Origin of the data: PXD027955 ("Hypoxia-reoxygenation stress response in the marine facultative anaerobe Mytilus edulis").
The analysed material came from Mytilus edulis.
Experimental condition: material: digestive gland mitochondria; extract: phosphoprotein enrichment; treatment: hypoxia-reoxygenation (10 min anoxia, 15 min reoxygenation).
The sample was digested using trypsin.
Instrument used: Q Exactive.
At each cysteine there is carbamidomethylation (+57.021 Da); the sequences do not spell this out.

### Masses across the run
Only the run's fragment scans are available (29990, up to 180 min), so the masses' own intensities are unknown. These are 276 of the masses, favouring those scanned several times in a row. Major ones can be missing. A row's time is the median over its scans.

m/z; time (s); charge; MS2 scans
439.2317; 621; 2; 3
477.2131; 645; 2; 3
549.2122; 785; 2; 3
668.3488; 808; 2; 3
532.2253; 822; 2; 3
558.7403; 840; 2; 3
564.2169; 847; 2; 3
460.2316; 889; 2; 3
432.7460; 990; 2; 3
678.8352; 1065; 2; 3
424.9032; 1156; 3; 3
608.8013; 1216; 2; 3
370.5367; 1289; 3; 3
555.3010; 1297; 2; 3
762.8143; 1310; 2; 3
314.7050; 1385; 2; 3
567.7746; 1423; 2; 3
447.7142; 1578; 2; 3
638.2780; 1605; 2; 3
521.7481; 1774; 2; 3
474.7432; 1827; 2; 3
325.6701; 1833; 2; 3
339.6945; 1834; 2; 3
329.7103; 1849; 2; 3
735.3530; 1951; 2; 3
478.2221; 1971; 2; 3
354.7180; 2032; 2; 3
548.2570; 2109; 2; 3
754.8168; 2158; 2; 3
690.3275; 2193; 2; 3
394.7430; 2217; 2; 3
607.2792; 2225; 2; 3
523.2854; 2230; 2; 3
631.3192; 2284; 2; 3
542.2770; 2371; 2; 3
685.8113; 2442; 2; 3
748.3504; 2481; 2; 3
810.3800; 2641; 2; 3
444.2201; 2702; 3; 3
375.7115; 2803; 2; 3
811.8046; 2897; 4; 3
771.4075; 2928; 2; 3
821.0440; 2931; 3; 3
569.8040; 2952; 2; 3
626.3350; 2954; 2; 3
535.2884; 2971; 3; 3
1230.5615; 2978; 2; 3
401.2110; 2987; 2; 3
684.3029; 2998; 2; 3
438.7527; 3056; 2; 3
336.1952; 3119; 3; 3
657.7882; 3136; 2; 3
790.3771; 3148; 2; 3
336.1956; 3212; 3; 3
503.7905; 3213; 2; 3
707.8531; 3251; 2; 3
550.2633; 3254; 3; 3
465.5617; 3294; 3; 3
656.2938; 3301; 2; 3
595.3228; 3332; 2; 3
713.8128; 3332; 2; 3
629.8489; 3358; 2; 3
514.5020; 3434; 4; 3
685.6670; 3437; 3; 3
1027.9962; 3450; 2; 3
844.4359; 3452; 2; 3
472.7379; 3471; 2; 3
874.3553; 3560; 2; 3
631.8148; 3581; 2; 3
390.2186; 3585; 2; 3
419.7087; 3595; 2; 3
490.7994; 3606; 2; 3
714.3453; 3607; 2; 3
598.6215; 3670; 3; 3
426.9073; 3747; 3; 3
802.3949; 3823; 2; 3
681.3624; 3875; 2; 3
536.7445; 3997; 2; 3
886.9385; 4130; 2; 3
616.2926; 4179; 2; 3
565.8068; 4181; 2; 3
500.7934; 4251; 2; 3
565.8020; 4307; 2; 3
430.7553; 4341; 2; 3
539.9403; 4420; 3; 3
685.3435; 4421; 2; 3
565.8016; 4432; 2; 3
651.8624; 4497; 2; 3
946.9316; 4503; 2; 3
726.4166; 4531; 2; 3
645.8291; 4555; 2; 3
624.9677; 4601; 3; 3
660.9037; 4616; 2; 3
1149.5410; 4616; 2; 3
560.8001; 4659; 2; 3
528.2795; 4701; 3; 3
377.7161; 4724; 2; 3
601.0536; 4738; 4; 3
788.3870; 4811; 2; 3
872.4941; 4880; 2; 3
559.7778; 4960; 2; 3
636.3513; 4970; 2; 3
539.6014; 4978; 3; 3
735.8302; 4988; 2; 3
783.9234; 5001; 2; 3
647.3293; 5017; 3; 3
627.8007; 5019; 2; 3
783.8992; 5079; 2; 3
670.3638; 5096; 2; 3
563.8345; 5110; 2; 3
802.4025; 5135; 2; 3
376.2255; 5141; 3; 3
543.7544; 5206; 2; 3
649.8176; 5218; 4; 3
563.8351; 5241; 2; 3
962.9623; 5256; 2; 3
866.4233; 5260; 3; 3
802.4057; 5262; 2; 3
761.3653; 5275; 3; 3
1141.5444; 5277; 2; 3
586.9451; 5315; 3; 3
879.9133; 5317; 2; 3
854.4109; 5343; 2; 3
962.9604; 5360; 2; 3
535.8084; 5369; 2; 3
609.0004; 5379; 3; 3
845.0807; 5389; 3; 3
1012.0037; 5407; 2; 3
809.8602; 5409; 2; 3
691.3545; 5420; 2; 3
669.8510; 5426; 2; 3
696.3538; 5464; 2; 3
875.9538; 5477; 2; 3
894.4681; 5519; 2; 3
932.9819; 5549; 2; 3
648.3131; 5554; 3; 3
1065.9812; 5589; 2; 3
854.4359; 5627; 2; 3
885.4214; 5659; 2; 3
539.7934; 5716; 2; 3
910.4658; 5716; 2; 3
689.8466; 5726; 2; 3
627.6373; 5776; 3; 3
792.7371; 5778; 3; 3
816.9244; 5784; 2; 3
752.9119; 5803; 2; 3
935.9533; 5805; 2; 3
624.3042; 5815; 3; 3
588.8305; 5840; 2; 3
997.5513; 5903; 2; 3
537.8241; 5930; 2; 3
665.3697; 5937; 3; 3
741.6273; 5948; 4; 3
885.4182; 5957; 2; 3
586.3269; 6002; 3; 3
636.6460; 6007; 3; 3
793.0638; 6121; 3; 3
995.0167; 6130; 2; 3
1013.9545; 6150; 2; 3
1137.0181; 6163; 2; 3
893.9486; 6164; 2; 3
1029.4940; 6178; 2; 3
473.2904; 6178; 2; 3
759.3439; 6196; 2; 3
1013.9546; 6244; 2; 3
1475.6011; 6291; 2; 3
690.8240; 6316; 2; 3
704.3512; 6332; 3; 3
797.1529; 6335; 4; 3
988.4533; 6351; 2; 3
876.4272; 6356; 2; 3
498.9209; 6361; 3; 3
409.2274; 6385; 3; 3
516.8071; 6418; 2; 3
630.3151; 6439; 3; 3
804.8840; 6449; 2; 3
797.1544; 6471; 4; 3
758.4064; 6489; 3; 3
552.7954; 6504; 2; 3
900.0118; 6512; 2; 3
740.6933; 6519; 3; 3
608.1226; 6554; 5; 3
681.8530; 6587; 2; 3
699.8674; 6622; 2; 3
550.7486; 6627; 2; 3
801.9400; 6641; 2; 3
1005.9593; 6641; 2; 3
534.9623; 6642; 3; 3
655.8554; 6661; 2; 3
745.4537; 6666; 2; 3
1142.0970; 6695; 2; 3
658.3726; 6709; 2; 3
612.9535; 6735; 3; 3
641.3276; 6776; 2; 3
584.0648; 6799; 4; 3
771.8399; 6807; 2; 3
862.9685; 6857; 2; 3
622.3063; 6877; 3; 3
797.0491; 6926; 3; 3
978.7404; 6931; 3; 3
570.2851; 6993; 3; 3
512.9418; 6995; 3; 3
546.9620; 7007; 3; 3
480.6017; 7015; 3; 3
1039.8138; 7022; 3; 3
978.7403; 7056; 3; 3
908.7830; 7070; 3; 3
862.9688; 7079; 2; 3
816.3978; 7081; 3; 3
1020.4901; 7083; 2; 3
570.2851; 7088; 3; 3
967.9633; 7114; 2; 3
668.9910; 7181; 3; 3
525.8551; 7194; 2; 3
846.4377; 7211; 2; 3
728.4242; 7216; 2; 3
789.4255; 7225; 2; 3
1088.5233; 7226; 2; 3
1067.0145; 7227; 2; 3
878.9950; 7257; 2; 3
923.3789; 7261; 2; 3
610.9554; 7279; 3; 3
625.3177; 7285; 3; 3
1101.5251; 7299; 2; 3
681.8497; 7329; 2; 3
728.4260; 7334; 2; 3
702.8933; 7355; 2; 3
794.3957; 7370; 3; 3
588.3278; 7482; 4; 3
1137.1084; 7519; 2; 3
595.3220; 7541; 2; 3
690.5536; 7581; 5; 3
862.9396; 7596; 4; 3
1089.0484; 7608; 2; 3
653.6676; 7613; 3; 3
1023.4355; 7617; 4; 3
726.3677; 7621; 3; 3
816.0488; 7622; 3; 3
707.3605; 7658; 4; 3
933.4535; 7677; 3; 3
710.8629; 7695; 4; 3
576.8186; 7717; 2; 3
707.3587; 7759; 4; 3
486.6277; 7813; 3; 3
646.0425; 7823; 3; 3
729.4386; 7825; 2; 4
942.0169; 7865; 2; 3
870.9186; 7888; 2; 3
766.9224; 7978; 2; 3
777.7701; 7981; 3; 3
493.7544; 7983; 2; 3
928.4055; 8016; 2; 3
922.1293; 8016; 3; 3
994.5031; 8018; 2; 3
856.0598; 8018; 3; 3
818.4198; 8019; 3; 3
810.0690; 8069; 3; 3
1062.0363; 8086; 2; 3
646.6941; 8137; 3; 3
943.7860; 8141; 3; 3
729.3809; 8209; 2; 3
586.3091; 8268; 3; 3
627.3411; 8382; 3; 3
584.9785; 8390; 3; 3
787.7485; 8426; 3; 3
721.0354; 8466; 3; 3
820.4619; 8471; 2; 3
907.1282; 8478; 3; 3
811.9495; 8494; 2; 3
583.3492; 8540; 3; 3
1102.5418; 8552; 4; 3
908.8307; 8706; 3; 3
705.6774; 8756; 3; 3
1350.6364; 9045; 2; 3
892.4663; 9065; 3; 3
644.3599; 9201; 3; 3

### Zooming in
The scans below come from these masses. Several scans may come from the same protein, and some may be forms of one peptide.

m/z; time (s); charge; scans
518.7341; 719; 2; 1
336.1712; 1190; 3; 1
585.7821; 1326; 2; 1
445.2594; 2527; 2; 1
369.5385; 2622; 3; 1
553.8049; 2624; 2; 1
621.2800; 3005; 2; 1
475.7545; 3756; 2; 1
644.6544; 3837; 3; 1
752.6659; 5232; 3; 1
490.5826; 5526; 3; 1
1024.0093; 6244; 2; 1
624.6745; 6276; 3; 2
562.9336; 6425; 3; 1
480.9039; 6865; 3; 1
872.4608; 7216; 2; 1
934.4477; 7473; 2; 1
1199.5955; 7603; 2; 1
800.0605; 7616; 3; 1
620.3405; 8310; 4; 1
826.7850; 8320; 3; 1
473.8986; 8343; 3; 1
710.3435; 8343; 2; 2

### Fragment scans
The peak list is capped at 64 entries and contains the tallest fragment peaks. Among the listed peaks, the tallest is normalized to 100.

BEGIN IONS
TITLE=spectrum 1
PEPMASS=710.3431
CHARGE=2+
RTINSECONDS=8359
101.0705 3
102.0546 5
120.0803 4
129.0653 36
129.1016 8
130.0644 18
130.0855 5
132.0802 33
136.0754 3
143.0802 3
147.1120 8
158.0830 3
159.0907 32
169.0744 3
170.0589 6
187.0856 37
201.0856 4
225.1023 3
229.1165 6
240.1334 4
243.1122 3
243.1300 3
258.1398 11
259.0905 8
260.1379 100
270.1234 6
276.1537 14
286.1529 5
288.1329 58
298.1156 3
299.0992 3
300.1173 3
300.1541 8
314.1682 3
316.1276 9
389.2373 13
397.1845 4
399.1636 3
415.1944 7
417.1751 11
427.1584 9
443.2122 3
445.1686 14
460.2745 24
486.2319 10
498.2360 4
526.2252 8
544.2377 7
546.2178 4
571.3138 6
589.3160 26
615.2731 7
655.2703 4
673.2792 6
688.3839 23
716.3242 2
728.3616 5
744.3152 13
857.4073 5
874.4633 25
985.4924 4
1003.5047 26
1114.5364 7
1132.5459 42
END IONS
Hits:
#1 TWEEWVEAIEK (prob. 99%)
Source protein: BPHL (MEDL_25246, A0A8S3RQD6)
Peak annotations: {"147.1120": "y1", "276.1537": "y2", "389.2373": "y3", "460.2745": "y4", "589.3160": "y5", "688.3839": "y6", "874.4633": "y7", "1003.5047": "y8", "1132.5459": "y9", "288.1329": "b2", "417.1751": "b3", "546.2178": "b4", "129.1016": "y1-H2O", "130.0855": "y1-NH3", "286.1529": "y5-H2O++", "985.4924": "y8-H2O", "1114.5364": "y9-H2O", "270.1234": "b2-H2O", "399.1636": "b3-H2O", "260.1379": "a2", "201.0856": "int. EA", "229.1165": "int. VE", "259.0905": "int. EE", "298.1156": "int. WE-H2O", "300.1541": "int. VEA", "314.1682": "int. EAI", "316.1276": "int. WE", "397.1845": "int. EWV-H2O", "415.1944": "int. EWV", "427.1584": "int. WEE-H2O", "443.2122": "int. EAIE", "445.1686": "int. WEE", "486.2319": "int. WVEA", "544.2377": "int. EEWV", "102.0546": "immonium E", "159.0907": "immonium W"}

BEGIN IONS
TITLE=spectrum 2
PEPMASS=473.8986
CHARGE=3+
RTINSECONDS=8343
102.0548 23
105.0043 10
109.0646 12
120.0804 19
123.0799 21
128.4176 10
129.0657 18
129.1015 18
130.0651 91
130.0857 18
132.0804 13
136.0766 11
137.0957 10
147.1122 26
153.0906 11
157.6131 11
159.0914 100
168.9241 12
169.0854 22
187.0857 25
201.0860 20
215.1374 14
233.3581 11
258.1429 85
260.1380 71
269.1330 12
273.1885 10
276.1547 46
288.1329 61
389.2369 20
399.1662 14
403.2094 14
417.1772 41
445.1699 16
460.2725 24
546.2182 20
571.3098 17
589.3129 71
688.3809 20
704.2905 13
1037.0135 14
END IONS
The same neutral mass as scan 1, at another charge and at about the same time. Shared peaks include that scan's b3, b4, y1, y2, y3, y4, y5 and y6.
Hits:
#1 TWEEWVEAIEK (prob. 99%)
Source protein: BPHL (MEDL_25246, A0A8S3RQD6)
Peak annotations: {"147.1122": "y1", "276.1547": "y2", "389.2369": "y3", "460.2725": "y4", "589.3129": "y5", "688.3809": "y6", "288.1329": "b2", "417.1772": "b3", "546.2182": "b4", "129.1015": "y1-H2O", "130.0857": "y1-NH3", "258.1429": "y2-H2O", "571.3098": "y5-H2O", "399.1662": "b3-H2O", "260.1380": "a2", "201.0860": "int. EA", "445.1699": "int. WEE", "102.0548": "immonium E", "159.0914": "immonium W"}

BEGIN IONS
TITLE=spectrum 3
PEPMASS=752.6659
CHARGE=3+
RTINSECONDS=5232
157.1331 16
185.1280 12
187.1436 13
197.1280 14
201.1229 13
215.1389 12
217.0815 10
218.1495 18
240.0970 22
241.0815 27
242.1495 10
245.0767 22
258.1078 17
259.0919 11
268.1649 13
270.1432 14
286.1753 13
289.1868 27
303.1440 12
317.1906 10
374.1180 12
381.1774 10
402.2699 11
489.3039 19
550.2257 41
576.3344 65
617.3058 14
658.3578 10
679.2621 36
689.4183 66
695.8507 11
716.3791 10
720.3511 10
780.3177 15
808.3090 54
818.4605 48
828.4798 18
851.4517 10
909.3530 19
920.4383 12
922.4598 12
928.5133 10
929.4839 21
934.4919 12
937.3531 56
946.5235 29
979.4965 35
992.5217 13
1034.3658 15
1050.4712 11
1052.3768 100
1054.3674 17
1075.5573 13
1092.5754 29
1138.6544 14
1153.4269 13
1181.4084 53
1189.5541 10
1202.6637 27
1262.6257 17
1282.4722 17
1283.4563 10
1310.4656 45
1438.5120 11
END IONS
Hits:
#1 YRDDEEEDEEQELSSLAAK (prob. 99%)
Source protein: Phosphatase and actin regulator (MEDL_6413, A0A8S3Q2Z7)
Peak annotations: {"218.1495": "y2", "289.1868": "y3", "402.2699": "y4", "489.3039": "y5", "576.3344": "y6", "689.4183": "y7", "818.4605": "y8", "946.5235": "y9", "1075.5573": "y10", "550.2257": "b4", "679.2621": "b5", "808.3090": "b6", "937.3531": "b7", "1052.3768": "b8", "1181.4084": "b9", "1310.4656": "b10", "1438.5120": "b11", "201.1229": "y2-NH3", "928.5133": "y9-H2O", "929.4839": "y9-NH3", "303.1440": "b2-NH3", "1034.3658": "b8-H2O", "780.3177": "a6", "909.3530": "a7", "1153.4269": "a9", "1282.4722": "a10", "157.1331": "int. LA-CO", "185.1280": "int. LA", "217.0815": "int. DE-CO", "240.0970": "int. EQ-H2O", "241.0815": "int. EE-H2O", "245.0767": "int. DE", "258.1078": "int. EQ", "259.0919": "int. EE", "374.1180": "int. DEE"}

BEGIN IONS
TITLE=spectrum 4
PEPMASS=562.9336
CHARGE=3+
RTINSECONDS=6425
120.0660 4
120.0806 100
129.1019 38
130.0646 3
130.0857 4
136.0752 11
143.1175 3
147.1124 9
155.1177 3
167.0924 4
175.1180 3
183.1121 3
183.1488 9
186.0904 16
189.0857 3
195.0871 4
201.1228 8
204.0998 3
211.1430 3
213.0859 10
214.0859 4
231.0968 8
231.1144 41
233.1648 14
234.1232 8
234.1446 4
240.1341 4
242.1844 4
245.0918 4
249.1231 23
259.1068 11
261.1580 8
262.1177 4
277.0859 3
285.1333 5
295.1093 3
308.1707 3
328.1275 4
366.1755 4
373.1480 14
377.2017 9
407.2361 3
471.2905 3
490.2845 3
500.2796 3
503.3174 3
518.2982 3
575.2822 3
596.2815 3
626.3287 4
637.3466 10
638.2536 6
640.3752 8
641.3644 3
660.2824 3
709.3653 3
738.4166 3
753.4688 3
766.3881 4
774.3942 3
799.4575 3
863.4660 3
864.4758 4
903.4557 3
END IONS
Hits:
#1 EFNFM[+15.9949]VEHFLKET (prob. 99%)
Source protein: BPHL (MEDL_25246, A0A8S3RQD6)
Peak annotations: {"120.0660": "y1", "377.2017": "y3", "490.2845": "y4", "637.3466": "y5", "903.4557": "y7", "575.2822": "y9++", "231.0968": "y2-H2O", "259.1068": "b2-H2O", "373.1480": "b3-H2O", "249.1231": "a2", "366.1755": "int. VEH", "518.2982": "int. FLKE", "120.0806": "immonium F"}

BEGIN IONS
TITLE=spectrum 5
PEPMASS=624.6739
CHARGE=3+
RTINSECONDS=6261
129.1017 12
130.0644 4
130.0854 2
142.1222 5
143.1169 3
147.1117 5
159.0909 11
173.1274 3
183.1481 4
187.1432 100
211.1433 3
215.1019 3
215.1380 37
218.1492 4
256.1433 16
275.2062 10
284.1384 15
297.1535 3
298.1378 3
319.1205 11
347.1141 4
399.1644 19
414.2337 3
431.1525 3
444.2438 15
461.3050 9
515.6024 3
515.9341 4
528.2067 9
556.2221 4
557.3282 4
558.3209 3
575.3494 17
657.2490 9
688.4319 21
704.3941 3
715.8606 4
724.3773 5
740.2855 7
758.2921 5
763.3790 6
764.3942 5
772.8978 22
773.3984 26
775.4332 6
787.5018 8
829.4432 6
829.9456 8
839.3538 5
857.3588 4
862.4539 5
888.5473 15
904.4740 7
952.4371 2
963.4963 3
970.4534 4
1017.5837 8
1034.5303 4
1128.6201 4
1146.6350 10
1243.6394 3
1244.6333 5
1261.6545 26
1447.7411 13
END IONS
Hits:
#1 TILPWDEETVINSVKK (prob. 99%)
Source protein: 3-methyl-2-oxobutanoate dehydrogenase (2-methylpropanoyl-transferring) (MEDL_32571, A0A8S3SDW7)
Peak annotations: {"147.1117": "y1", "275.2062": "y2", "461.3050": "y4", "575.3494": "y5", "688.4319": "y6", "787.5018": "y7", "888.5473": "y8", "1017.5837": "y9", "1146.6350": "y10", "1261.6545": "y11", "1447.7411": "y12", "724.3773": "y12++", "772.8978": "y13++", "515.6024": "y13+++", "829.4432": "y14++", "215.1380": "b2", "129.1017": "y1-H2O", "130.0854": "y1-NH3", "558.3209": "y5-NH3", "1128.6201": "y10-H2O", "1243.6394": "y11-H2O", "1244.6333": "y11-NH3", "715.8606": "y12-NH3++", "764.3942": "y13-NH3++", "187.1432": "a2", "183.1481": "int. LP-CO", "211.1433": "int. LP", "256.1433": "int. PW-CO", "284.1384": "int. PW", "399.1644": "int. PWD", "414.2337": "int. VINS", "431.1525": "int. WDE", "528.2067": "int. PWDE", "657.2490": "int. PWDEE", "758.2921": "int. PWDEET", "159.0909": "immonium W", "515.9341": "y13+++ isotope", "773.3984": "y13++ isotope", "829.9456": "y14++ isotope"}

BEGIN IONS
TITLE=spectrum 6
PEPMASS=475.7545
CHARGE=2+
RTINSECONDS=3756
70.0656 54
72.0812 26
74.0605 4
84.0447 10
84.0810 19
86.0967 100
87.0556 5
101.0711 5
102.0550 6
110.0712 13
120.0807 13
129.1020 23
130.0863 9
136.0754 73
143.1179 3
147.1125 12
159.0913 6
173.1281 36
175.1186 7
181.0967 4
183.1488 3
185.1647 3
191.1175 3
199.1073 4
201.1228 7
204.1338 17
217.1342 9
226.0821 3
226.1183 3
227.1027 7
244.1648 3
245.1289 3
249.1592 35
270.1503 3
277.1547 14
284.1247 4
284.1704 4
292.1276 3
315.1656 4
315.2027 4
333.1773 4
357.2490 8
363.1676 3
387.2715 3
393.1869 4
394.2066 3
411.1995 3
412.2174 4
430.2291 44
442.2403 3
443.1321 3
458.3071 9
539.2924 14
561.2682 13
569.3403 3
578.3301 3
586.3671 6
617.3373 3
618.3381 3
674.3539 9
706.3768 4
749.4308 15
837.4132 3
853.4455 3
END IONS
Hits:
#1 LYIMPEGK (prob. 99%)
Source protein: BPHL (MEDL_25246, A0A8S3RQD6)
Peak annotations: {"147.1125": "y1", "204.1338": "y2", "333.1773": "y3", "430.2291": "y4", "561.2682": "y5", "674.3539": "y6", "837.4132": "y7", "277.1547": "b2", "129.1020": "y1-H2O", "130.0863": "y1-NH3", "315.1656": "y3-H2O", "412.2174": "y4-H2O", "249.1592": "a2", "199.1073": "int. PE-CO", "227.1027": "int. PE", "284.1247": "int. PEG", "70.0656": "immonium P", "84.0447": "immonium E-H2O", "84.0810": "immonium K-NH3", "86.0967": "immonium L/I", "102.0550": "immonium E", "136.0754": "immonium Y"}

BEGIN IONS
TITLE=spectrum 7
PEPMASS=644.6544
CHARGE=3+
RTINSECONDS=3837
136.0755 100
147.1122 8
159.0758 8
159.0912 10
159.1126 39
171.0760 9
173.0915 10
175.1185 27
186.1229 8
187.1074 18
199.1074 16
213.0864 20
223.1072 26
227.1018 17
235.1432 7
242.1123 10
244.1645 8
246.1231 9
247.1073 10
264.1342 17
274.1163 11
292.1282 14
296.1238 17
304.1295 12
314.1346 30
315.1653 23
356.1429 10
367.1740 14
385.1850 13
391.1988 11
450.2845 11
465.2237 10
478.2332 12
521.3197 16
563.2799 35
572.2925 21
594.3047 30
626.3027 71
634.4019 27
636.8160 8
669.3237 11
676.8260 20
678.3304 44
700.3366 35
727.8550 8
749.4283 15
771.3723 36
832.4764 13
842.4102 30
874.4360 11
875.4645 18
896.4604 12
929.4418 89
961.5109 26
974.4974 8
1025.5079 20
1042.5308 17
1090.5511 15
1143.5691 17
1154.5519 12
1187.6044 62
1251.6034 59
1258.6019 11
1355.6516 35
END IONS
Hits:
#1 SVQYVPDTISAAHGETTR (prob. 99%)
Source protein: 3-methyl-2-oxobutanoate dehydrogenase (2-methylpropanoyl-transferring) (MEDL_32571, A0A8S3SDW7)
Peak annotations: {"175.1185": "y1", "563.2799": "y5", "700.3366": "y6", "771.3723": "y7", "842.4102": "y8", "929.4418": "y9", "465.2237": "y9++", "1042.5308": "y10", "1143.5691": "y11", "572.2925": "y11++", "1258.6019": "y12", "1355.6516": "y13", "678.3304": "y13++", "187.1074": "b2", "315.1653": "b3", "478.2332": "b4", "1025.5079": "y10-NH3", "669.3237": "y13-H2O++", "676.8260": "b13-NH3++", "159.1126": "a2", "159.0758": "int. SA", "213.0864": "int. PD", "264.1342": "int. QY-CO", "292.1282": "int. QY", "296.1238": "int. PDT-H2O", "314.1346": "int. PDT", "367.1740": "int. SAAH", "391.1988": "int. VQY", "136.0755": "immonium Y"}

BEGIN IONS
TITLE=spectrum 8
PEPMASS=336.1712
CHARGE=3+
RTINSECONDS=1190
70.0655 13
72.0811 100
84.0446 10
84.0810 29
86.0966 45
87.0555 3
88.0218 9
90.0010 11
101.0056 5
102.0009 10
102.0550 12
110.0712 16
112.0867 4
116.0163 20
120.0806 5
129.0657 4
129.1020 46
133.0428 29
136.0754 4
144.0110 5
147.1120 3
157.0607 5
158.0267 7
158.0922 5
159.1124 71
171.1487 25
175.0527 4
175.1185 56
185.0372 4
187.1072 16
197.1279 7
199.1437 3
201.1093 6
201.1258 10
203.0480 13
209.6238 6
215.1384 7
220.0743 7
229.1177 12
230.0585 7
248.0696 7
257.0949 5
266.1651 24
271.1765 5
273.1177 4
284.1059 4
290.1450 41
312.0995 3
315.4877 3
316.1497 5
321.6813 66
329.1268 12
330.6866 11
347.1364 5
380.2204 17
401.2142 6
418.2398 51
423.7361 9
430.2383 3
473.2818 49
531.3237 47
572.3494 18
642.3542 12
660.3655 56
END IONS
Hits:
#1 CSVELKDR (prob. 99%)
Source protein: 3-methyl-2-oxobutanoate dehydrogenase (2-methylpropanoyl-transferring) (MEDL_32571, A0A8S3SDW7)
Peak annotations: {"175.1185": "y1", "290.1450": "y2", "418.2398": "y3", "209.6238": "y3++", "531.3237": "y4", "266.1651": "y4++", "660.3655": "y5", "330.6866": "y5++", "380.2204": "y6++", "423.7361": "y7++", "248.0696": "b2", "347.1364": "b3", "158.0922": "y1-NH3", "273.1177": "y2-NH3", "401.2142": "y3-NH3", "201.1093": "y3-NH3++", "642.3542": "y5-H2O", "321.6813": "y5-H2O++", "230.0585": "b2-H2O", "329.1268": "b3-H2O", "133.0428": "a1", "220.0743": "a2", "159.1124": "int. SV-CO", "187.1072": "int. SV", "229.1177": "int. VE", "316.1497": "int. SVE", "72.0811": "immonium V", "84.0446": "immonium E-H2O", "84.0810": "immonium K-NH3", "86.0966": "immonium L/I", "102.0550": "immonium E", "112.0867": "immonium R-NH3"}

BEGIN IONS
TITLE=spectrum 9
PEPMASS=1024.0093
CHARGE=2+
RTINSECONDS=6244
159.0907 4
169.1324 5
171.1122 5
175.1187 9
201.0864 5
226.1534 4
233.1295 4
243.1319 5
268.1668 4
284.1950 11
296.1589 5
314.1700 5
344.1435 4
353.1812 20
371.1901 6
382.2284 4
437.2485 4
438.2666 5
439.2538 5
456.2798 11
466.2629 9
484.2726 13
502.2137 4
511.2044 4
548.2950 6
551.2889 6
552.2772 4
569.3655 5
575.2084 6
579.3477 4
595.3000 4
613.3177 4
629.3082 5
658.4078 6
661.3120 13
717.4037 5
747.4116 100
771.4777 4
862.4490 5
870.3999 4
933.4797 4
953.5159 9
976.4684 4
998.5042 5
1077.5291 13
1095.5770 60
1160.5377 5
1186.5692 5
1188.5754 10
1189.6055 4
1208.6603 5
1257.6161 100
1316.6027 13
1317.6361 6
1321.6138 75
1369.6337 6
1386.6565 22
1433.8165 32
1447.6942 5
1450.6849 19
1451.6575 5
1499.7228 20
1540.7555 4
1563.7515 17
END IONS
Hits:
#1 EAIGLLEPM[+15.9949]TNDPVNYVR (prob. 99%)
Source protein: PSMD1 (MEDL_53867, A0A8S3U7V1)
Peak annotations: {"175.1187": "y1", "437.2485": "y3", "551.2889": "y4", "747.4116": "y6", "862.4490": "y7", "1077.5291": "y9", "1321.6138": "y11", "661.3120": "y11++", "1563.7515": "y13", "201.0864": "b2", "314.1700": "b3", "371.1901": "b4", "484.2726": "b5", "1257.6161": "y11-CH4SO", "629.3082": "y11-CH4SO++", "1386.6565": "y12-CH4SO", "296.1589": "b3-H2O", "353.1812": "b4-H2O", "466.2629": "b5-H2O", "579.3477": "b6-H2O", "456.2798": "a5", "171.1122": "int. IG", "243.1319": "int. LE", "284.1950": "int. IGL", "575.2084": "int. PM[+15.9949]TND"}

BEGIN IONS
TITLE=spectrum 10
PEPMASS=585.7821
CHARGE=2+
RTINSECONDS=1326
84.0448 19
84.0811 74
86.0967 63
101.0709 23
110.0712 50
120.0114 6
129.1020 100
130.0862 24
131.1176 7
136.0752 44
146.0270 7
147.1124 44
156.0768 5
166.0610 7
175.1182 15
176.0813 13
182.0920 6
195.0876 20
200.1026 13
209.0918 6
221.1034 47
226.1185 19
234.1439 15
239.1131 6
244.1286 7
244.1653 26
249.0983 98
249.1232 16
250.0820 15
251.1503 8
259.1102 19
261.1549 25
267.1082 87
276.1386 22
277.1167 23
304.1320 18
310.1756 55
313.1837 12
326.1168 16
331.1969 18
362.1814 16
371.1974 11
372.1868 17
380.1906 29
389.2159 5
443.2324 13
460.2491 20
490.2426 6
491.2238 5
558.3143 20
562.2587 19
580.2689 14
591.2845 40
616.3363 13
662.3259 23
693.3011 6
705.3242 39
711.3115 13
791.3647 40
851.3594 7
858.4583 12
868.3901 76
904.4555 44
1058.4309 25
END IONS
Hits:
#1 EHIEAMAQNK (prob. 99%)
Source protein: Beta-hexosaminidase (MEDL_60357, A0A8S3UT24)
Peak annotations: {"147.1124": "y1", "261.1549": "y2", "389.2159": "y3", "460.2491": "y4", "591.2845": "y5", "662.3259": "y6", "791.3647": "y7", "904.4555": "y8", "267.1082": "b2", "380.1906": "b3", "580.2689": "b5", "711.3115": "b6", "129.1020": "y1-H2O", "130.0862": "y1-NH3", "244.1286": "y2-NH3", "372.1868": "y3-NH3", "249.0983": "b2-H2O", "362.1814": "b3-H2O", "491.2238": "b4-H2O", "562.2587": "b5-H2O", "693.3011": "b6-H2O", "239.1131": "a2", "200.1026": "int. AQ", "251.1503": "int. HI", "84.0448": "immonium E-H2O", "84.0811": "immonium K-NH3", "86.0967": "immonium L/I", "101.0709": "immonium Q", "110.0712": "immonium H"}

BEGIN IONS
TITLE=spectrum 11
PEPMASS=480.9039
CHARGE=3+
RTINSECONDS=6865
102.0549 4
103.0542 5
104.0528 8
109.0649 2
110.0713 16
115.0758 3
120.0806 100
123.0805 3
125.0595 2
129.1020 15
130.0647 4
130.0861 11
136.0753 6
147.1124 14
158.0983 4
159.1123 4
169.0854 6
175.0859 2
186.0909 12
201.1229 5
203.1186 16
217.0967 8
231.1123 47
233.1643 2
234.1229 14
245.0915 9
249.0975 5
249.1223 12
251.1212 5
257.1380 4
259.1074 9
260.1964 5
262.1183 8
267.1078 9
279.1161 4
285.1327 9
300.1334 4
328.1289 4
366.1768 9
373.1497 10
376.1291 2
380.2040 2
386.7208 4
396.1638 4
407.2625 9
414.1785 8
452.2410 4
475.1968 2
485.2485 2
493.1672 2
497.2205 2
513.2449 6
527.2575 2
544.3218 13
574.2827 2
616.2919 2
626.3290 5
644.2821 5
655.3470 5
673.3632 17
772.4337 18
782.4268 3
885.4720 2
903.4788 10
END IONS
Hits:
#1 EFNFMVEHFLK (prob. 99%)
Source protein: BPHL (MEDL_25246, A0A8S3RQD6)
Peak annotations: {"147.1124": "y1", "260.1964": "y2", "407.2625": "y3", "544.3218": "y4", "673.3632": "y5", "772.4337": "y6", "386.7208": "y6++", "903.4788": "y7", "452.2410": "y7++", "129.1020": "y1-H2O", "130.0861": "y1-NH3", "885.4720": "y7-H2O", "574.2827": "y9-NH3++", "259.1074": "b2-H2O", "373.1497": "b3-H2O", "102.0549": "a1", "249.1223": "a2", "234.1229": "int. FN-CO", "249.0975": "int. EH-H2O", "251.1212": "int. FM-CO", "257.1380": "int. HF-CO", "262.1183": "int. FN", "267.1078": "int. EH", "279.1161": "int. FM", "285.1327": "int. HF", "366.1768": "int. VEH", "396.1638": "int. EHF-H2O", "414.1785": "int. EHF", "497.2205": "int. MVEH", "513.2449": "int. VEHF", "527.2575": "int. EHFL", "104.0528": "immonium M", "110.0713": "immonium H", "120.0806": "immonium F"}

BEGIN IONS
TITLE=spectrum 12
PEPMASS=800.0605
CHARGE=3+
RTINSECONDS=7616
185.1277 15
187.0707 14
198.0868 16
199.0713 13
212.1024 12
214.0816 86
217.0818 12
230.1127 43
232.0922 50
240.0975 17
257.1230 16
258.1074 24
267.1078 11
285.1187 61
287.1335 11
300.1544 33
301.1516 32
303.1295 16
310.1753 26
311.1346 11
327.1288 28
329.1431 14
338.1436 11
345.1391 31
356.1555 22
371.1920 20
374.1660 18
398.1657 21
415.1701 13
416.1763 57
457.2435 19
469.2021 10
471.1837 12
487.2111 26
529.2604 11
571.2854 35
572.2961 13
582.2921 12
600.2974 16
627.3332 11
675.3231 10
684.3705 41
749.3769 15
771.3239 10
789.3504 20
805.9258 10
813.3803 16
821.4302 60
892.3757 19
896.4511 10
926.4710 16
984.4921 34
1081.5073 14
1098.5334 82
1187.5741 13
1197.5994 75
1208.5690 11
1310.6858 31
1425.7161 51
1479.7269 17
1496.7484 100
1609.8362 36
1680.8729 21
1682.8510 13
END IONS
Hits:
#1 SGSAADTQAIADIVNYHLNFYK (prob. 99%)
Source protein: Proteasome subunit beta (MEDL_34895, A0A8S3SNE4)
Peak annotations: {"310.1753": "y2", "457.2435": "y3", "571.2854": "y4", "684.3705": "y5", "821.4302": "y6", "984.4921": "y7", "1098.5334": "y8", "1197.5994": "y9", "1310.6858": "y10", "1425.7161": "y11", "1496.7484": "y12", "1609.8362": "y13", "1680.8729": "y14", "232.0922": "b3", "303.1295": "b4", "374.1660": "b5", "1081.5073": "y8-NH3", "1479.7269": "y12-NH3", "896.4511": "y15-NH3++", "214.0816": "b3-H2O", "285.1187": "b4-H2O", "356.1555": "b5-H2O", "471.1837": "b6-H2O", "771.3239": "b9-H2O", "185.1277": "int. AI", "187.0707": "int. AD", "199.0713": "int. DT-H2O", "212.1024": "int. TQ-H2O", "217.0818": "int. DT", "230.1127": "int. TQ", "258.1074": "int. AAD", "287.1335": "int. GSAA", "300.1544": "int. IAD", "301.1516": "int. TQA", "327.1288": "int. DTQ-H2O", "345.1391": "int. DTQ", "371.1920": "int. AIAD", "415.1701": "int. NYH", "416.1763": "int. ADTQ"}

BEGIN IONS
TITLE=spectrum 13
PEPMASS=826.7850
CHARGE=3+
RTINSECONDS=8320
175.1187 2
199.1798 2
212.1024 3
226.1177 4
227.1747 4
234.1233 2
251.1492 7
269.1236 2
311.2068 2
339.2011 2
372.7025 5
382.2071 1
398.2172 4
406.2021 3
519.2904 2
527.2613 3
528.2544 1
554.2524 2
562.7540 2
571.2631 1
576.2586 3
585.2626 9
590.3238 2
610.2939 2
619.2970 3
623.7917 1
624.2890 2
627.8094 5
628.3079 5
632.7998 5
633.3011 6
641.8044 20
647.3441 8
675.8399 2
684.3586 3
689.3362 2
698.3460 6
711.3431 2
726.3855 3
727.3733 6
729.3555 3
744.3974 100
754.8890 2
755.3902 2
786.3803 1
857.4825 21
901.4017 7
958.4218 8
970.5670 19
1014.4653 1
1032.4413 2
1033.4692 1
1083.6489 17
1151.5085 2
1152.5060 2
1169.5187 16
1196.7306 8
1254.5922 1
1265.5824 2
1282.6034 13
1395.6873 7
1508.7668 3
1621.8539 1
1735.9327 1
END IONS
Hits:
#1 LHFETTGDGPNIILLLPGALGSSR (prob. 99%)
Source protein: BPHL (MEDL_25246, A0A8S3RQD6)
Peak annotations: {"175.1187": "y1", "406.2021": "y4", "519.2904": "y5", "590.3238": "y6", "647.3441": "y7", "744.3974": "y8", "372.7025": "y8++", "857.4825": "y9", "970.5670": "y10", "1083.6489": "y11", "1196.7306": "y12", "251.1492": "b2", "398.2172": "b3", "527.2613": "b4", "628.3079": "b5", "729.3555": "b6", "786.3803": "b7", "901.4017": "b8", "958.4218": "b9", "1169.5187": "b11", "585.2626": "b11++", "1282.6034": "b12", "641.8044": "b12++", "1395.6873": "b13", "698.3460": "b13++", "1508.7668": "b14", "754.8890": "b14++", "1621.8539": "b15", "726.3855": "y8-H2O", "727.3733": "y8-NH3", "610.2939": "b5-H2O", "711.3431": "b6-H2O", "1151.5085": "b11-H2O", "576.2586": "b11-H2O++", "1265.5824": "b12-NH3", "632.7998": "b12-H2O++", "689.3362": "b13-H2O++", "199.1798": "int. II-CO", "212.1024": "int. PN", "226.1177": "int. PGA", "227.1747": "int. II", "269.1236": "int. GPN", "339.2011": "int. LPGA", "382.2071": "int. GPNI", "633.3011": "b12-H2O++ isotope", "755.3902": "b14++ isotope", "1152.5060": "b11-H2O isotope"}

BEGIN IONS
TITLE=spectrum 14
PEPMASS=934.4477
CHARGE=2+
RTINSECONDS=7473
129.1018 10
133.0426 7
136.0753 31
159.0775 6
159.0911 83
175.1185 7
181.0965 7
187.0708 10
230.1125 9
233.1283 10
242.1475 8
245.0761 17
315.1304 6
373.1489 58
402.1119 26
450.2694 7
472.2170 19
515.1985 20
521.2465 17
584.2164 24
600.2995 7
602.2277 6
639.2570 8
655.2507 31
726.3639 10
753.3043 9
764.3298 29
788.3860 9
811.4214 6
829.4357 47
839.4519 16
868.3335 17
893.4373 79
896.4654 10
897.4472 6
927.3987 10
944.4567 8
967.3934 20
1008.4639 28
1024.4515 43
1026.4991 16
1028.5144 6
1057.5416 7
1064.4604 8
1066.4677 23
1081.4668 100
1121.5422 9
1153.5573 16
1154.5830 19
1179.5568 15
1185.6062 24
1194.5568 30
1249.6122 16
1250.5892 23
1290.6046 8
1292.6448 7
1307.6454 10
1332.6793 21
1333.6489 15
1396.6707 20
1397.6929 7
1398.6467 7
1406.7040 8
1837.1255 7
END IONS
Hits:
#1 DAWVFGAIDPSSGTAVM[+15.9949]K (prob. 90%)
Source protein: glutamate carboxypeptidase II (MEDL_49716, A0A8S3TTS9)
Peak annotations: {"893.4373": "y9", "1008.4639": "y10", "1121.5422": "y11", "1249.6122": "y13", "1396.6707": "y14", "187.0708": "b2", "373.1489": "b3", "472.2170": "b4", "129.1018": "y1-H2O", "829.4357": "y9-CH4SO", "1057.5416": "y11-CH4SO", "1185.6062": "y13-CH4SO", "1332.6793": "y14-CH4SO", "159.0775": "a2", "230.1125": "int. GTA", "242.1475": "int. GAI", "159.0911": "immonium W"}

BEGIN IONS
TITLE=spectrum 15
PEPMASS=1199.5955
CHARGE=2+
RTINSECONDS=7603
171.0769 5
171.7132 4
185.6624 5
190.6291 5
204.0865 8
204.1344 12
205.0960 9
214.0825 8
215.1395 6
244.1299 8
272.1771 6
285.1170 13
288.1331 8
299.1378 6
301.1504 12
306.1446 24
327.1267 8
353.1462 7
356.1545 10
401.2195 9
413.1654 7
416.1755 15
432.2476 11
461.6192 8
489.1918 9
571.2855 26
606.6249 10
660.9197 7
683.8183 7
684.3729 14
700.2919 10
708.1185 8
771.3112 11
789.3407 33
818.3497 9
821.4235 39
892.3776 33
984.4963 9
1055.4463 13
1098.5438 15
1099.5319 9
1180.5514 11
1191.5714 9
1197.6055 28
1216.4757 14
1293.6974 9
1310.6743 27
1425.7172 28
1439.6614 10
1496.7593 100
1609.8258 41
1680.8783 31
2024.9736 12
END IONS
The same neutral mass as scan 12, in a different charge state and at about the same time. Shared peaks include that scan's y7, y8, y9, y10, y11, y12, y13 and y14.
Hits:
#1 SGSAADTQAIADIVNYHLNFYK (prob. 90%)
Source protein: Proteasome subunit beta (MEDL_34895, A0A8S3SNE4)
Peak annotations: {"571.2855": "y4", "684.3729": "y5", "821.4235": "y6", "984.4963": "y7", "1098.5438": "y8", "1197.6055": "y9", "1310.6743": "y10", "1425.7172": "y11", "1496.7593": "y12", "1609.8258": "y13", "1680.8783": "y14", "2024.9736": "y17", "489.1918": "b6", "789.3407": "b9", "214.0825": "b3-H2O", "285.1170": "b4-H2O", "356.1545": "b5-H2O", "700.2919": "b8-H2O", "301.1504": "int. TQA", "416.1755": "int. ADTQ"}
Another precursor seems to contribute: GFTLDQFMNQCYGNCEDLGK [z=2] - y2 204.1344, b2 205.0960, b3 306.1446, y4 432.2476, y8 892.3776, y9 1055.4463

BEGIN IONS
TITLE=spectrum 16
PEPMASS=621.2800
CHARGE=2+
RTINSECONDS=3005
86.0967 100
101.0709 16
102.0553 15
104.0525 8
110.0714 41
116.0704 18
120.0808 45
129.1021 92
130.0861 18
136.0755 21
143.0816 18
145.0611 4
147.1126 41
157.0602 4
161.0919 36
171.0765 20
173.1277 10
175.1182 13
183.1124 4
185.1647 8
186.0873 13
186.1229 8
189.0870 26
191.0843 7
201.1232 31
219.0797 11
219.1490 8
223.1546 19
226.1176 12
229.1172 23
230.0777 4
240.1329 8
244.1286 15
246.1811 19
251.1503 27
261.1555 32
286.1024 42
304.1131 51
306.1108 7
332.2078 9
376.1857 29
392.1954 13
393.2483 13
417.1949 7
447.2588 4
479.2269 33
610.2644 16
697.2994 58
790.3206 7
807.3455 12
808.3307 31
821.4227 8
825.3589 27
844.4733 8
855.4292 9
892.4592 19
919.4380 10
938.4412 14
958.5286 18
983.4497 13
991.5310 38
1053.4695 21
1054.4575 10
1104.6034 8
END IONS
Hits:
#1 TSDISQTCSSR (prob. 30%)
#2 TDSISQTCSSR (prob. 5%)
The peaks leave doubt about the order of one residue pair.
Peak annotations for the leading candidate: {"175.1182": "y1", "610.2644": "y5", "825.3589": "y7", "938.4412": "y8", "1053.4695": "y9", "189.0870": "b2", "304.1131": "b3", "417.1949": "b4", "807.3455": "y7-H2O", "808.3307": "y7-NH3", "171.0765": "b2-H2O", "286.1024": "b3-H2O", "161.0919": "a2", "86.0967": "immonium L/I", "101.0709": "immonium Q"}

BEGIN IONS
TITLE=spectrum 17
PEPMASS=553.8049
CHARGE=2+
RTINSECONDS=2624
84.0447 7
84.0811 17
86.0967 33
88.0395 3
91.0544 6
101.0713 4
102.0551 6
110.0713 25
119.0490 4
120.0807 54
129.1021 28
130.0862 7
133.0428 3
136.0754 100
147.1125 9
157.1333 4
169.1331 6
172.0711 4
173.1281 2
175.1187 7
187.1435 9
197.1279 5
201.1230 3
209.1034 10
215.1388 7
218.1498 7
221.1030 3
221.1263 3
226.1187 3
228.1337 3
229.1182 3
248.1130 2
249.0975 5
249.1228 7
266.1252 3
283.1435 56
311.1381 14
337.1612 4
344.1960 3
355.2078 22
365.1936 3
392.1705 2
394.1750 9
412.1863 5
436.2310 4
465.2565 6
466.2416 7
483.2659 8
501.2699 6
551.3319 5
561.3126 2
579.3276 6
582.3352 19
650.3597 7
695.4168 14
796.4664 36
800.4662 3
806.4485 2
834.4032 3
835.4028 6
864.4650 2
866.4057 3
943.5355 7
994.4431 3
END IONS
Hits:
#1 YFTLVQHAK (prob. 99%)
Source protein: BPHL (MEDL_25246, A0A8S3RQD6)
Peak annotations: {"147.1125": "y1", "218.1498": "y2", "355.2078": "y3", "483.2659": "y4", "582.3352": "y5", "695.4168": "y6", "796.4664": "y7", "943.5355": "y8", "311.1381": "b2", "412.1863": "b3", "129.1021": "y1-H2O", "130.0862": "y1-NH3", "201.1230": "y2-NH3", "465.2565": "y4-H2O", "466.2416": "y4-NH3", "394.1750": "b3-H2O", "283.1435": "a2", "187.1435": "int. TL-CO", "197.1279": "int. TL-H2O", "209.1034": "int. HA", "215.1388": "int. TL", "221.1263": "int. FT-CO", "228.1337": "int. VQ", "249.1228": "int. FT", "266.1252": "int. QH", "337.1612": "int. QHA", "365.1936": "int. VQH", "436.2310": "int. VQHA", "84.0447": "immonium Q-NH3", "84.0811": "immonium K-NH3", "86.0967": "immonium L/I", "101.0713": "immonium Q", "110.0713": "immonium H", "120.0807": "immonium F", "136.0754": "immonium Y"}

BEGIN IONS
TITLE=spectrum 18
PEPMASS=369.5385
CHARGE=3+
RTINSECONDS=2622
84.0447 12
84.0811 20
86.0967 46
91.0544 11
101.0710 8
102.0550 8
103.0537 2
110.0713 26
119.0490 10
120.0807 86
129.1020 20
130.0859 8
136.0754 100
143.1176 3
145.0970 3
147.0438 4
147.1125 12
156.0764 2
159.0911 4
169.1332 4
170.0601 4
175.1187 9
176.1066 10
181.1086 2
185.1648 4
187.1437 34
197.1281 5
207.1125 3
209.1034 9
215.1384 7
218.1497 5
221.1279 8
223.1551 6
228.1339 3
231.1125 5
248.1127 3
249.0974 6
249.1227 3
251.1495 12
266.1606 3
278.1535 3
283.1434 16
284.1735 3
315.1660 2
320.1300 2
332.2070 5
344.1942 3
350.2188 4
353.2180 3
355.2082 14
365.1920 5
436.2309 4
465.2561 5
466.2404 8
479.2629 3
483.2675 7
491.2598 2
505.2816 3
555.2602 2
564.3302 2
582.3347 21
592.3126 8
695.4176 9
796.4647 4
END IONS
Same neutral mass as scan 17, at another charge and at about the same time. The peaks in common include scan 17's y1, y2, y3, y4, y5, y6 and y7.
Hits:
#1 YFTLVQHAK (prob. 99%)
Source protein: BPHL (MEDL_25246, A0A8S3RQD6)
Peak annotations: {"147.1125": "y1", "218.1497": "y2", "355.2082": "y3", "483.2675": "y4", "582.3347": "y5", "695.4176": "y6", "796.4647": "y7", "266.1606": "y7+++", "129.1020": "y1-H2O", "130.0859": "y1-NH3", "465.2561": "y4-H2O", "466.2404": "y4-NH3", "283.1434": "a2", "181.1086": "int. HA-CO", "187.1437": "int. TL-CO", "197.1281": "int. TL-H2O", "209.1034": "int. HA", "215.1384": "int. TL", "221.1279": "int. FT-CO", "228.1339": "int. VQ", "231.1125": "int. FT-H2O", "249.1227": "int. FT", "365.1920": "int. VQH", "436.2309": "int. VQHA", "84.0447": "immonium Q-NH3", "84.0811": "immonium K-NH3", "86.0967": "immonium L/I", "101.0710": "immonium Q", "110.0713": "immonium H", "120.0807": "immonium F", "136.0754": "immonium Y"}

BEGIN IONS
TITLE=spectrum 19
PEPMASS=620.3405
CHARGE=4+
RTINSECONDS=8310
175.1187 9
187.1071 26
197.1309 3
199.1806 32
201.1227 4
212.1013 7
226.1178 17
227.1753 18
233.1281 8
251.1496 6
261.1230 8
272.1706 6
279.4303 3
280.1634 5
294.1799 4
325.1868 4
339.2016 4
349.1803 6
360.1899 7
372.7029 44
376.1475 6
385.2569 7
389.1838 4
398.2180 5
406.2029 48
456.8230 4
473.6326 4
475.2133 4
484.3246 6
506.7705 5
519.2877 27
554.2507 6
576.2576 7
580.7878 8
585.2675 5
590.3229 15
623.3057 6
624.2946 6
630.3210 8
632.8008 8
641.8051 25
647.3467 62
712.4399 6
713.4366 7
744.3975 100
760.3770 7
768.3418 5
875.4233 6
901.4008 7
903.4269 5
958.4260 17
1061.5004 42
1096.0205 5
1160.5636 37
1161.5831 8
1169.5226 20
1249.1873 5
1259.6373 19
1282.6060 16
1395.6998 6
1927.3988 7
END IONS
The same neutral mass as scan 13, in a different charge state and at about the same time. The peaks in common include that scan's b13, y1, y4, y5, y6, y7, y8 and y8++.
Hits:
#1 LHFETTGDGPNIILLLPGALGSSR (prob. 99%)
Source protein: BPHL (MEDL_25246, A0A8S3RQD6)
Peak annotations: {"175.1187": "y1", "349.1803": "y3", "406.2029": "y4", "519.2877": "y5", "590.3229": "y6", "647.3467": "y7", "744.3975": "y8", "372.7029": "y8++", "712.4399": "y14++", "251.1496": "b2", "398.2180": "b3", "901.4008": "b8", "958.4260": "b9", "1169.5226": "b11", "585.2675": "b11++", "1282.6060": "b12", "641.8051": "b12++", "1395.6998": "b13", "630.3210": "y7-NH3", "576.2576": "b11-H2O++", "632.8008": "b12-H2O++", "199.1806": "int. II-CO", "212.1013": "int. PN", "226.1178": "int. PGA", "227.1753": "int. II", "325.1868": "int. PNI", "339.2016": "int. LPGA"}

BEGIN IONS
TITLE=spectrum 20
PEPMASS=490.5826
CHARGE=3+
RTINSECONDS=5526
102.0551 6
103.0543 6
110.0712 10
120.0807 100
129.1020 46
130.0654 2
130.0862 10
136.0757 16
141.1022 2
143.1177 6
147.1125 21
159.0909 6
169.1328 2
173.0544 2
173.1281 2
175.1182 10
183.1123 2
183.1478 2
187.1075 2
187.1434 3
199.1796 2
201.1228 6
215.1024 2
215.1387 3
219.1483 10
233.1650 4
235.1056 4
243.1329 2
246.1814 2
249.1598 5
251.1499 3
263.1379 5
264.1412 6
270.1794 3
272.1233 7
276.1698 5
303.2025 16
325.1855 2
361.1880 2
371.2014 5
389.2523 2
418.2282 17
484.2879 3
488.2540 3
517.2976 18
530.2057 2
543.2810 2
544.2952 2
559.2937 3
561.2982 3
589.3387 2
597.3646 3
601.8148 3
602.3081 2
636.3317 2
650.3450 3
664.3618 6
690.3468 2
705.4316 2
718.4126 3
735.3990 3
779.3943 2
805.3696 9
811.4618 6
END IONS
Hits:
#1 FKLGDEDFVDGVK at M+1 (prob. 99%)
Source protein: Uncharacterized protein (MEDL_26988, A0A8S3S3G0)
Peak annotations: {"147.1125": "y1", "246.1814": "y2", "303.2025": "y3", "418.2282": "y4", "517.2976": "y5", "664.3618": "y6", "779.3943": "y7", "276.1698": "b2", "389.2523": "b3", "561.2982": "b5", "690.3468": "b6", "805.3696": "b7", "129.1020": "y1-H2O", "130.0862": "y1-NH3", "173.0544": "int. GD", "187.1075": "int. VD-CO", "215.1024": "int. VD", "272.1233": "int. VDG", "102.0551": "immonium E", "120.0807": "immonium F"}

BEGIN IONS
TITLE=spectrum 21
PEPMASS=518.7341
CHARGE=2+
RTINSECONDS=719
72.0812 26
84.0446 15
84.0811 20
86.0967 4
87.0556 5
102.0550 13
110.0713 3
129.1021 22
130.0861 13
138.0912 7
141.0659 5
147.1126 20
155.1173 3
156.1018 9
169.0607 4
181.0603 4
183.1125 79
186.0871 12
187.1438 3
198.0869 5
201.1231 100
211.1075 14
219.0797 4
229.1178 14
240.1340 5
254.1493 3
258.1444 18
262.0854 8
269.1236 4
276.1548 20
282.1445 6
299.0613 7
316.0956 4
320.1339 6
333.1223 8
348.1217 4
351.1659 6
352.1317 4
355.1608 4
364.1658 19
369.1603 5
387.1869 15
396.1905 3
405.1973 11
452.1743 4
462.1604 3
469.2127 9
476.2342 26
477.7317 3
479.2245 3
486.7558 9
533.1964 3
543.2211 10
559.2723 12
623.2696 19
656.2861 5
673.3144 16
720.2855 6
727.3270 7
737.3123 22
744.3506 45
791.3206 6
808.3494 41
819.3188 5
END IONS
Hits:
#1 EVANM[+15.9949]AEEK (prob. 99%)
Source protein: 3-methyl-2-oxobutanoate dehydrogenase (2-methylpropanoyl-transferring) (MEDL_32571, A0A8S3SDW7)
Peak annotations: {"147.1126": "y1", "276.1548": "y2", "405.1973": "y3", "476.2342": "y4", "623.2696": "y5", "737.3123": "y6", "369.1603": "y6++", "808.3494": "y7", "229.1178": "b2", "129.1021": "y1-H2O", "130.0861": "y1-NH3", "258.1444": "y2-H2O", "387.1869": "y3-H2O", "559.2723": "y5-CH4SO", "673.3144": "y6-CH4SO", "720.2855": "y6-NH3", "744.3506": "y7-CH4SO", "791.3206": "y7-NH3", "211.1075": "b2-H2O", "282.1445": "b3-H2O", "396.1905": "b4-H2O", "543.2211": "b5-H2O", "102.0550": "a1", "201.1231": "a2", "186.0871": "int. AN", "219.0797": "int. M[+15.9949]A", "262.0854": "int. NM[+15.9949]", "333.1223": "int. ANM[+15.9949]", "348.1217": "int. M[+15.9949]AE", "72.0812": "immonium V", "84.0446": "immonium E-H2O", "84.0811": "immonium K-NH3", "87.0556": "immonium N"}

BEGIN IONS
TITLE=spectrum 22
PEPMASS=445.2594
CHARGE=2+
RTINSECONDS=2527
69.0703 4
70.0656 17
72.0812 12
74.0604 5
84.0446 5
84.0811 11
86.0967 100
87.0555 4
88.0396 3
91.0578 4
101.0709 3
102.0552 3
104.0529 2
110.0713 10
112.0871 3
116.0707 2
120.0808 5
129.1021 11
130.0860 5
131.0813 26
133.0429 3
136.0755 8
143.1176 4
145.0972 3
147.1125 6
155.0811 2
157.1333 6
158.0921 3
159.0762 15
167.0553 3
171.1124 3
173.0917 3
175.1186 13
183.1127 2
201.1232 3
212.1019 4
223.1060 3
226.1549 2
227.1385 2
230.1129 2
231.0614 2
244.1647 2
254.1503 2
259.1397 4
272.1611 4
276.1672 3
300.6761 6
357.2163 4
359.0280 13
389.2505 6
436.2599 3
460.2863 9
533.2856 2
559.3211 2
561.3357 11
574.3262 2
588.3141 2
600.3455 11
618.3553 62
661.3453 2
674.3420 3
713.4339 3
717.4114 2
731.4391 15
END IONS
Hits:
#1 SAIGTALTR (prob. 99%)
Source protein: Phosphatase and actin regulator (MEDL_6413, A0A8S3Q2Z7)
Peak annotations: {"175.1186": "y1", "276.1672": "y2", "389.2505": "y3", "460.2863": "y4", "561.3357": "y5", "618.3553": "y6", "731.4391": "y7", "159.0762": "b2", "272.1611": "b3", "158.0921": "y1-NH3", "259.1397": "y2-NH3", "600.3455": "y6-H2O", "300.6761": "y6-H2O++", "713.4339": "y7-H2O", "357.2163": "y7-H2O++", "254.1503": "b3-H2O", "131.0813": "a2", "244.1647": "a3", "143.1176": "int. IG-CO", "145.0972": "int. TA-CO", "155.0811": "int. TA-H2O", "171.1124": "int. IG", "173.0917": "int. TA", "212.1019": "int. GTA-H2O", "230.1129": "int. GTA", "74.0604": "immonium T", "86.0967": "immonium L/I", "112.0871": "immonium R-NH3"}

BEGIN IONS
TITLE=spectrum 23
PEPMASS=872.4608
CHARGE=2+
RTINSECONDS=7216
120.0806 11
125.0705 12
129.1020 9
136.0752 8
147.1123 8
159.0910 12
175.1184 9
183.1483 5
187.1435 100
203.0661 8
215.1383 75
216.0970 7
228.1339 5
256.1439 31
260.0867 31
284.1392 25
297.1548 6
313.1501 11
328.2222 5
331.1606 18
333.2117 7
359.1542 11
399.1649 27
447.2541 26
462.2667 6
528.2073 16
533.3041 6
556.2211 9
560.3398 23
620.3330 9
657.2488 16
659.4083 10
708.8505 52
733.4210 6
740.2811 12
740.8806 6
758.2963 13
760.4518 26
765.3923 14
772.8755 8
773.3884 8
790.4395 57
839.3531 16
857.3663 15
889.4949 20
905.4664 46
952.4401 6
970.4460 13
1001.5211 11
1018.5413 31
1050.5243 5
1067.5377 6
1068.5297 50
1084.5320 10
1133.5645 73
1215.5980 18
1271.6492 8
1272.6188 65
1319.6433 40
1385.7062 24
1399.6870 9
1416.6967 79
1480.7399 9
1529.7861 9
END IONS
Against scan 5, the neutral mass is about 128.09 Da lighter. Shared peaks include scan 5's b2 and y1. Moved by the same mass: that scan's y4 to 333.2117 (y3 here), y5 to 447.2541 (y4 here), y6 to 560.3398 (y5 here), y7 to 659.4083 (y6 here), y8 to 760.4518 (y7 here).
Hits:
#1 TILPWDEETVINSVK (prob. 99%)
Source protein: 3-methyl-2-oxobutanoate dehydrogenase (2-methylpropanoyl-transferring) (MEDL_32571, A0A8S3SDW7)
Peak annotations: {"147.1123": "y1", "333.2117": "y3", "447.2541": "y4", "560.3398": "y5", "659.4083": "y6", "760.4518": "y7", "889.4949": "y8", "1018.5413": "y9", "1133.5645": "y10", "1319.6433": "y11", "1416.6967": "y12", "708.8505": "y12++", "1529.7861": "y13", "765.3923": "y13++", "215.1383": "b2", "328.2222": "b3", "129.1020": "y1-H2O", "1480.7399": "b13-H2O", "187.1435": "a2", "228.1339": "int. IN", "256.1439": "int. PW-CO", "284.1392": "int. PW", "399.1649": "int. PWD", "528.2073": "int. PWDE", "657.2488": "int. PWDEE", "758.2963": "int. PWDEET", "159.0910": "immonium W"}

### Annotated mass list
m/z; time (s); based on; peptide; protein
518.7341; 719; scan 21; EVANM[+15.9949]AEEK; 3-methyl-2-oxobutanoate dehydrogenase (2-methylpropanoyl-transferring) (A0A8S3SDW7)
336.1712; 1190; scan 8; CSVELKDR; 3-methyl-2-oxobutanoate dehydrogenase (2-methylpropanoyl-transferring) (A0A8S3SDW7)
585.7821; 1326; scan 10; EHIEAMAQNK; Beta-hexosaminidase (A0A8S3UT24)
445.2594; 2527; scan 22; SAIGTALTR; Phosphatase and actin regulator (A0A8S3Q2Z7)
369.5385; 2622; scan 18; YFTLVQHAK; BPHL (A0A8S3RQD6)
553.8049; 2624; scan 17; YFTLVQHAK; BPHL (A0A8S3RQD6)
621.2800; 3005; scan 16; TSDISQTCSSR (only a guess); -
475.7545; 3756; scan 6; LYIMPEGK; BPHL (A0A8S3RQD6)
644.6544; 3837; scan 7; SVQYVPDTISAAHGETTR; 3-methyl-2-oxobutanoate dehydrogenase (2-methylpropanoyl-transferring) (A0A8S3SDW7)
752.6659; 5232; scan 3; YRDDEEEDEEQELSSLAAK; Phosphatase and actin regulator (A0A8S3Q2Z7)
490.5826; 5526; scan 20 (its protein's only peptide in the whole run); FKLGDEDFVDGVK at M+1; Uncharacterized protein (A0A8S3S3G0) (rests on one peptide)
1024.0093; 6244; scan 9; EAIGLLEPM[+15.9949]TNDPVNYVR; PSMD1 (A0A8S3U7V1)
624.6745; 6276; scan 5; TILPWDEETVINSVKK; 3-methyl-2-oxobutanoate dehydrogenase (2-methylpropanoyl-transferring) (A0A8S3SDW7)
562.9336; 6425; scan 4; EFNFM[+15.9949]VEHFLKET; BPHL (A0A8S3RQD6)
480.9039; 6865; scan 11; EFNFMVEHFLK; BPHL (A0A8S3RQD6)
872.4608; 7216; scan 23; TILPWDEETVINSVK; 3-methyl-2-oxobutanoate dehydrogenase (2-methylpropanoyl-transferring) (A0A8S3SDW7)
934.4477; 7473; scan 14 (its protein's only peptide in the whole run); DAWVFGAIDPSSGTAVM[+15.9949]K; glutamate carboxypeptidase II (A0A8S3TTS9) (rests on one peptide)
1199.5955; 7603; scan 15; SGSAADTQAIADIVNYHLNFYK; Proteasome subunit beta (A0A8S3SNE4)
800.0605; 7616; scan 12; SGSAADTQAIADIVNYHLNFYK; Proteasome subunit beta (A0A8S3SNE4)
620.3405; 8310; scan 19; LHFETTGDGPNIILLLPGALGSSR; BPHL (A0A8S3RQD6)
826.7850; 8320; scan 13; LHFETTGDGPNIILLLPGALGSSR; BPHL (A0A8S3RQD6)
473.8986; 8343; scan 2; TWEEWVEAIEK; BPHL (A0A8S3RQD6)
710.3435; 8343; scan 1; TWEEWVEAIEK; BPHL (A0A8S3RQD6)

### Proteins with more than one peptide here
- Scans 1, 2, 4, 6, 11, 13, 17, 18 and 19: 6 peptides of BPHL (MEDL_25246, A0A8S3RQD6). These scans cover residues 45-53, 77-100, 231-241, 290-297 and 307-319 of its 319 residues.
- Scans 3 and 22: 2 peptides of Phosphatase and actin regulator (MEDL_6413, A0A8S3Q2Z7). These scans cover residues 423-441 and 480-488 of its 603 residues.
- Scans 5, 7, 8, 21 and 23: 5 peptides of 3-methyl-2-oxobutanoate dehydrogenase (2-methylpropanoyl-transferring) (MEDL_32571, A0A8S3SDW7). These scans cover residues 30-47, 83-90, 241-249 and 261-276 of its 348 residues.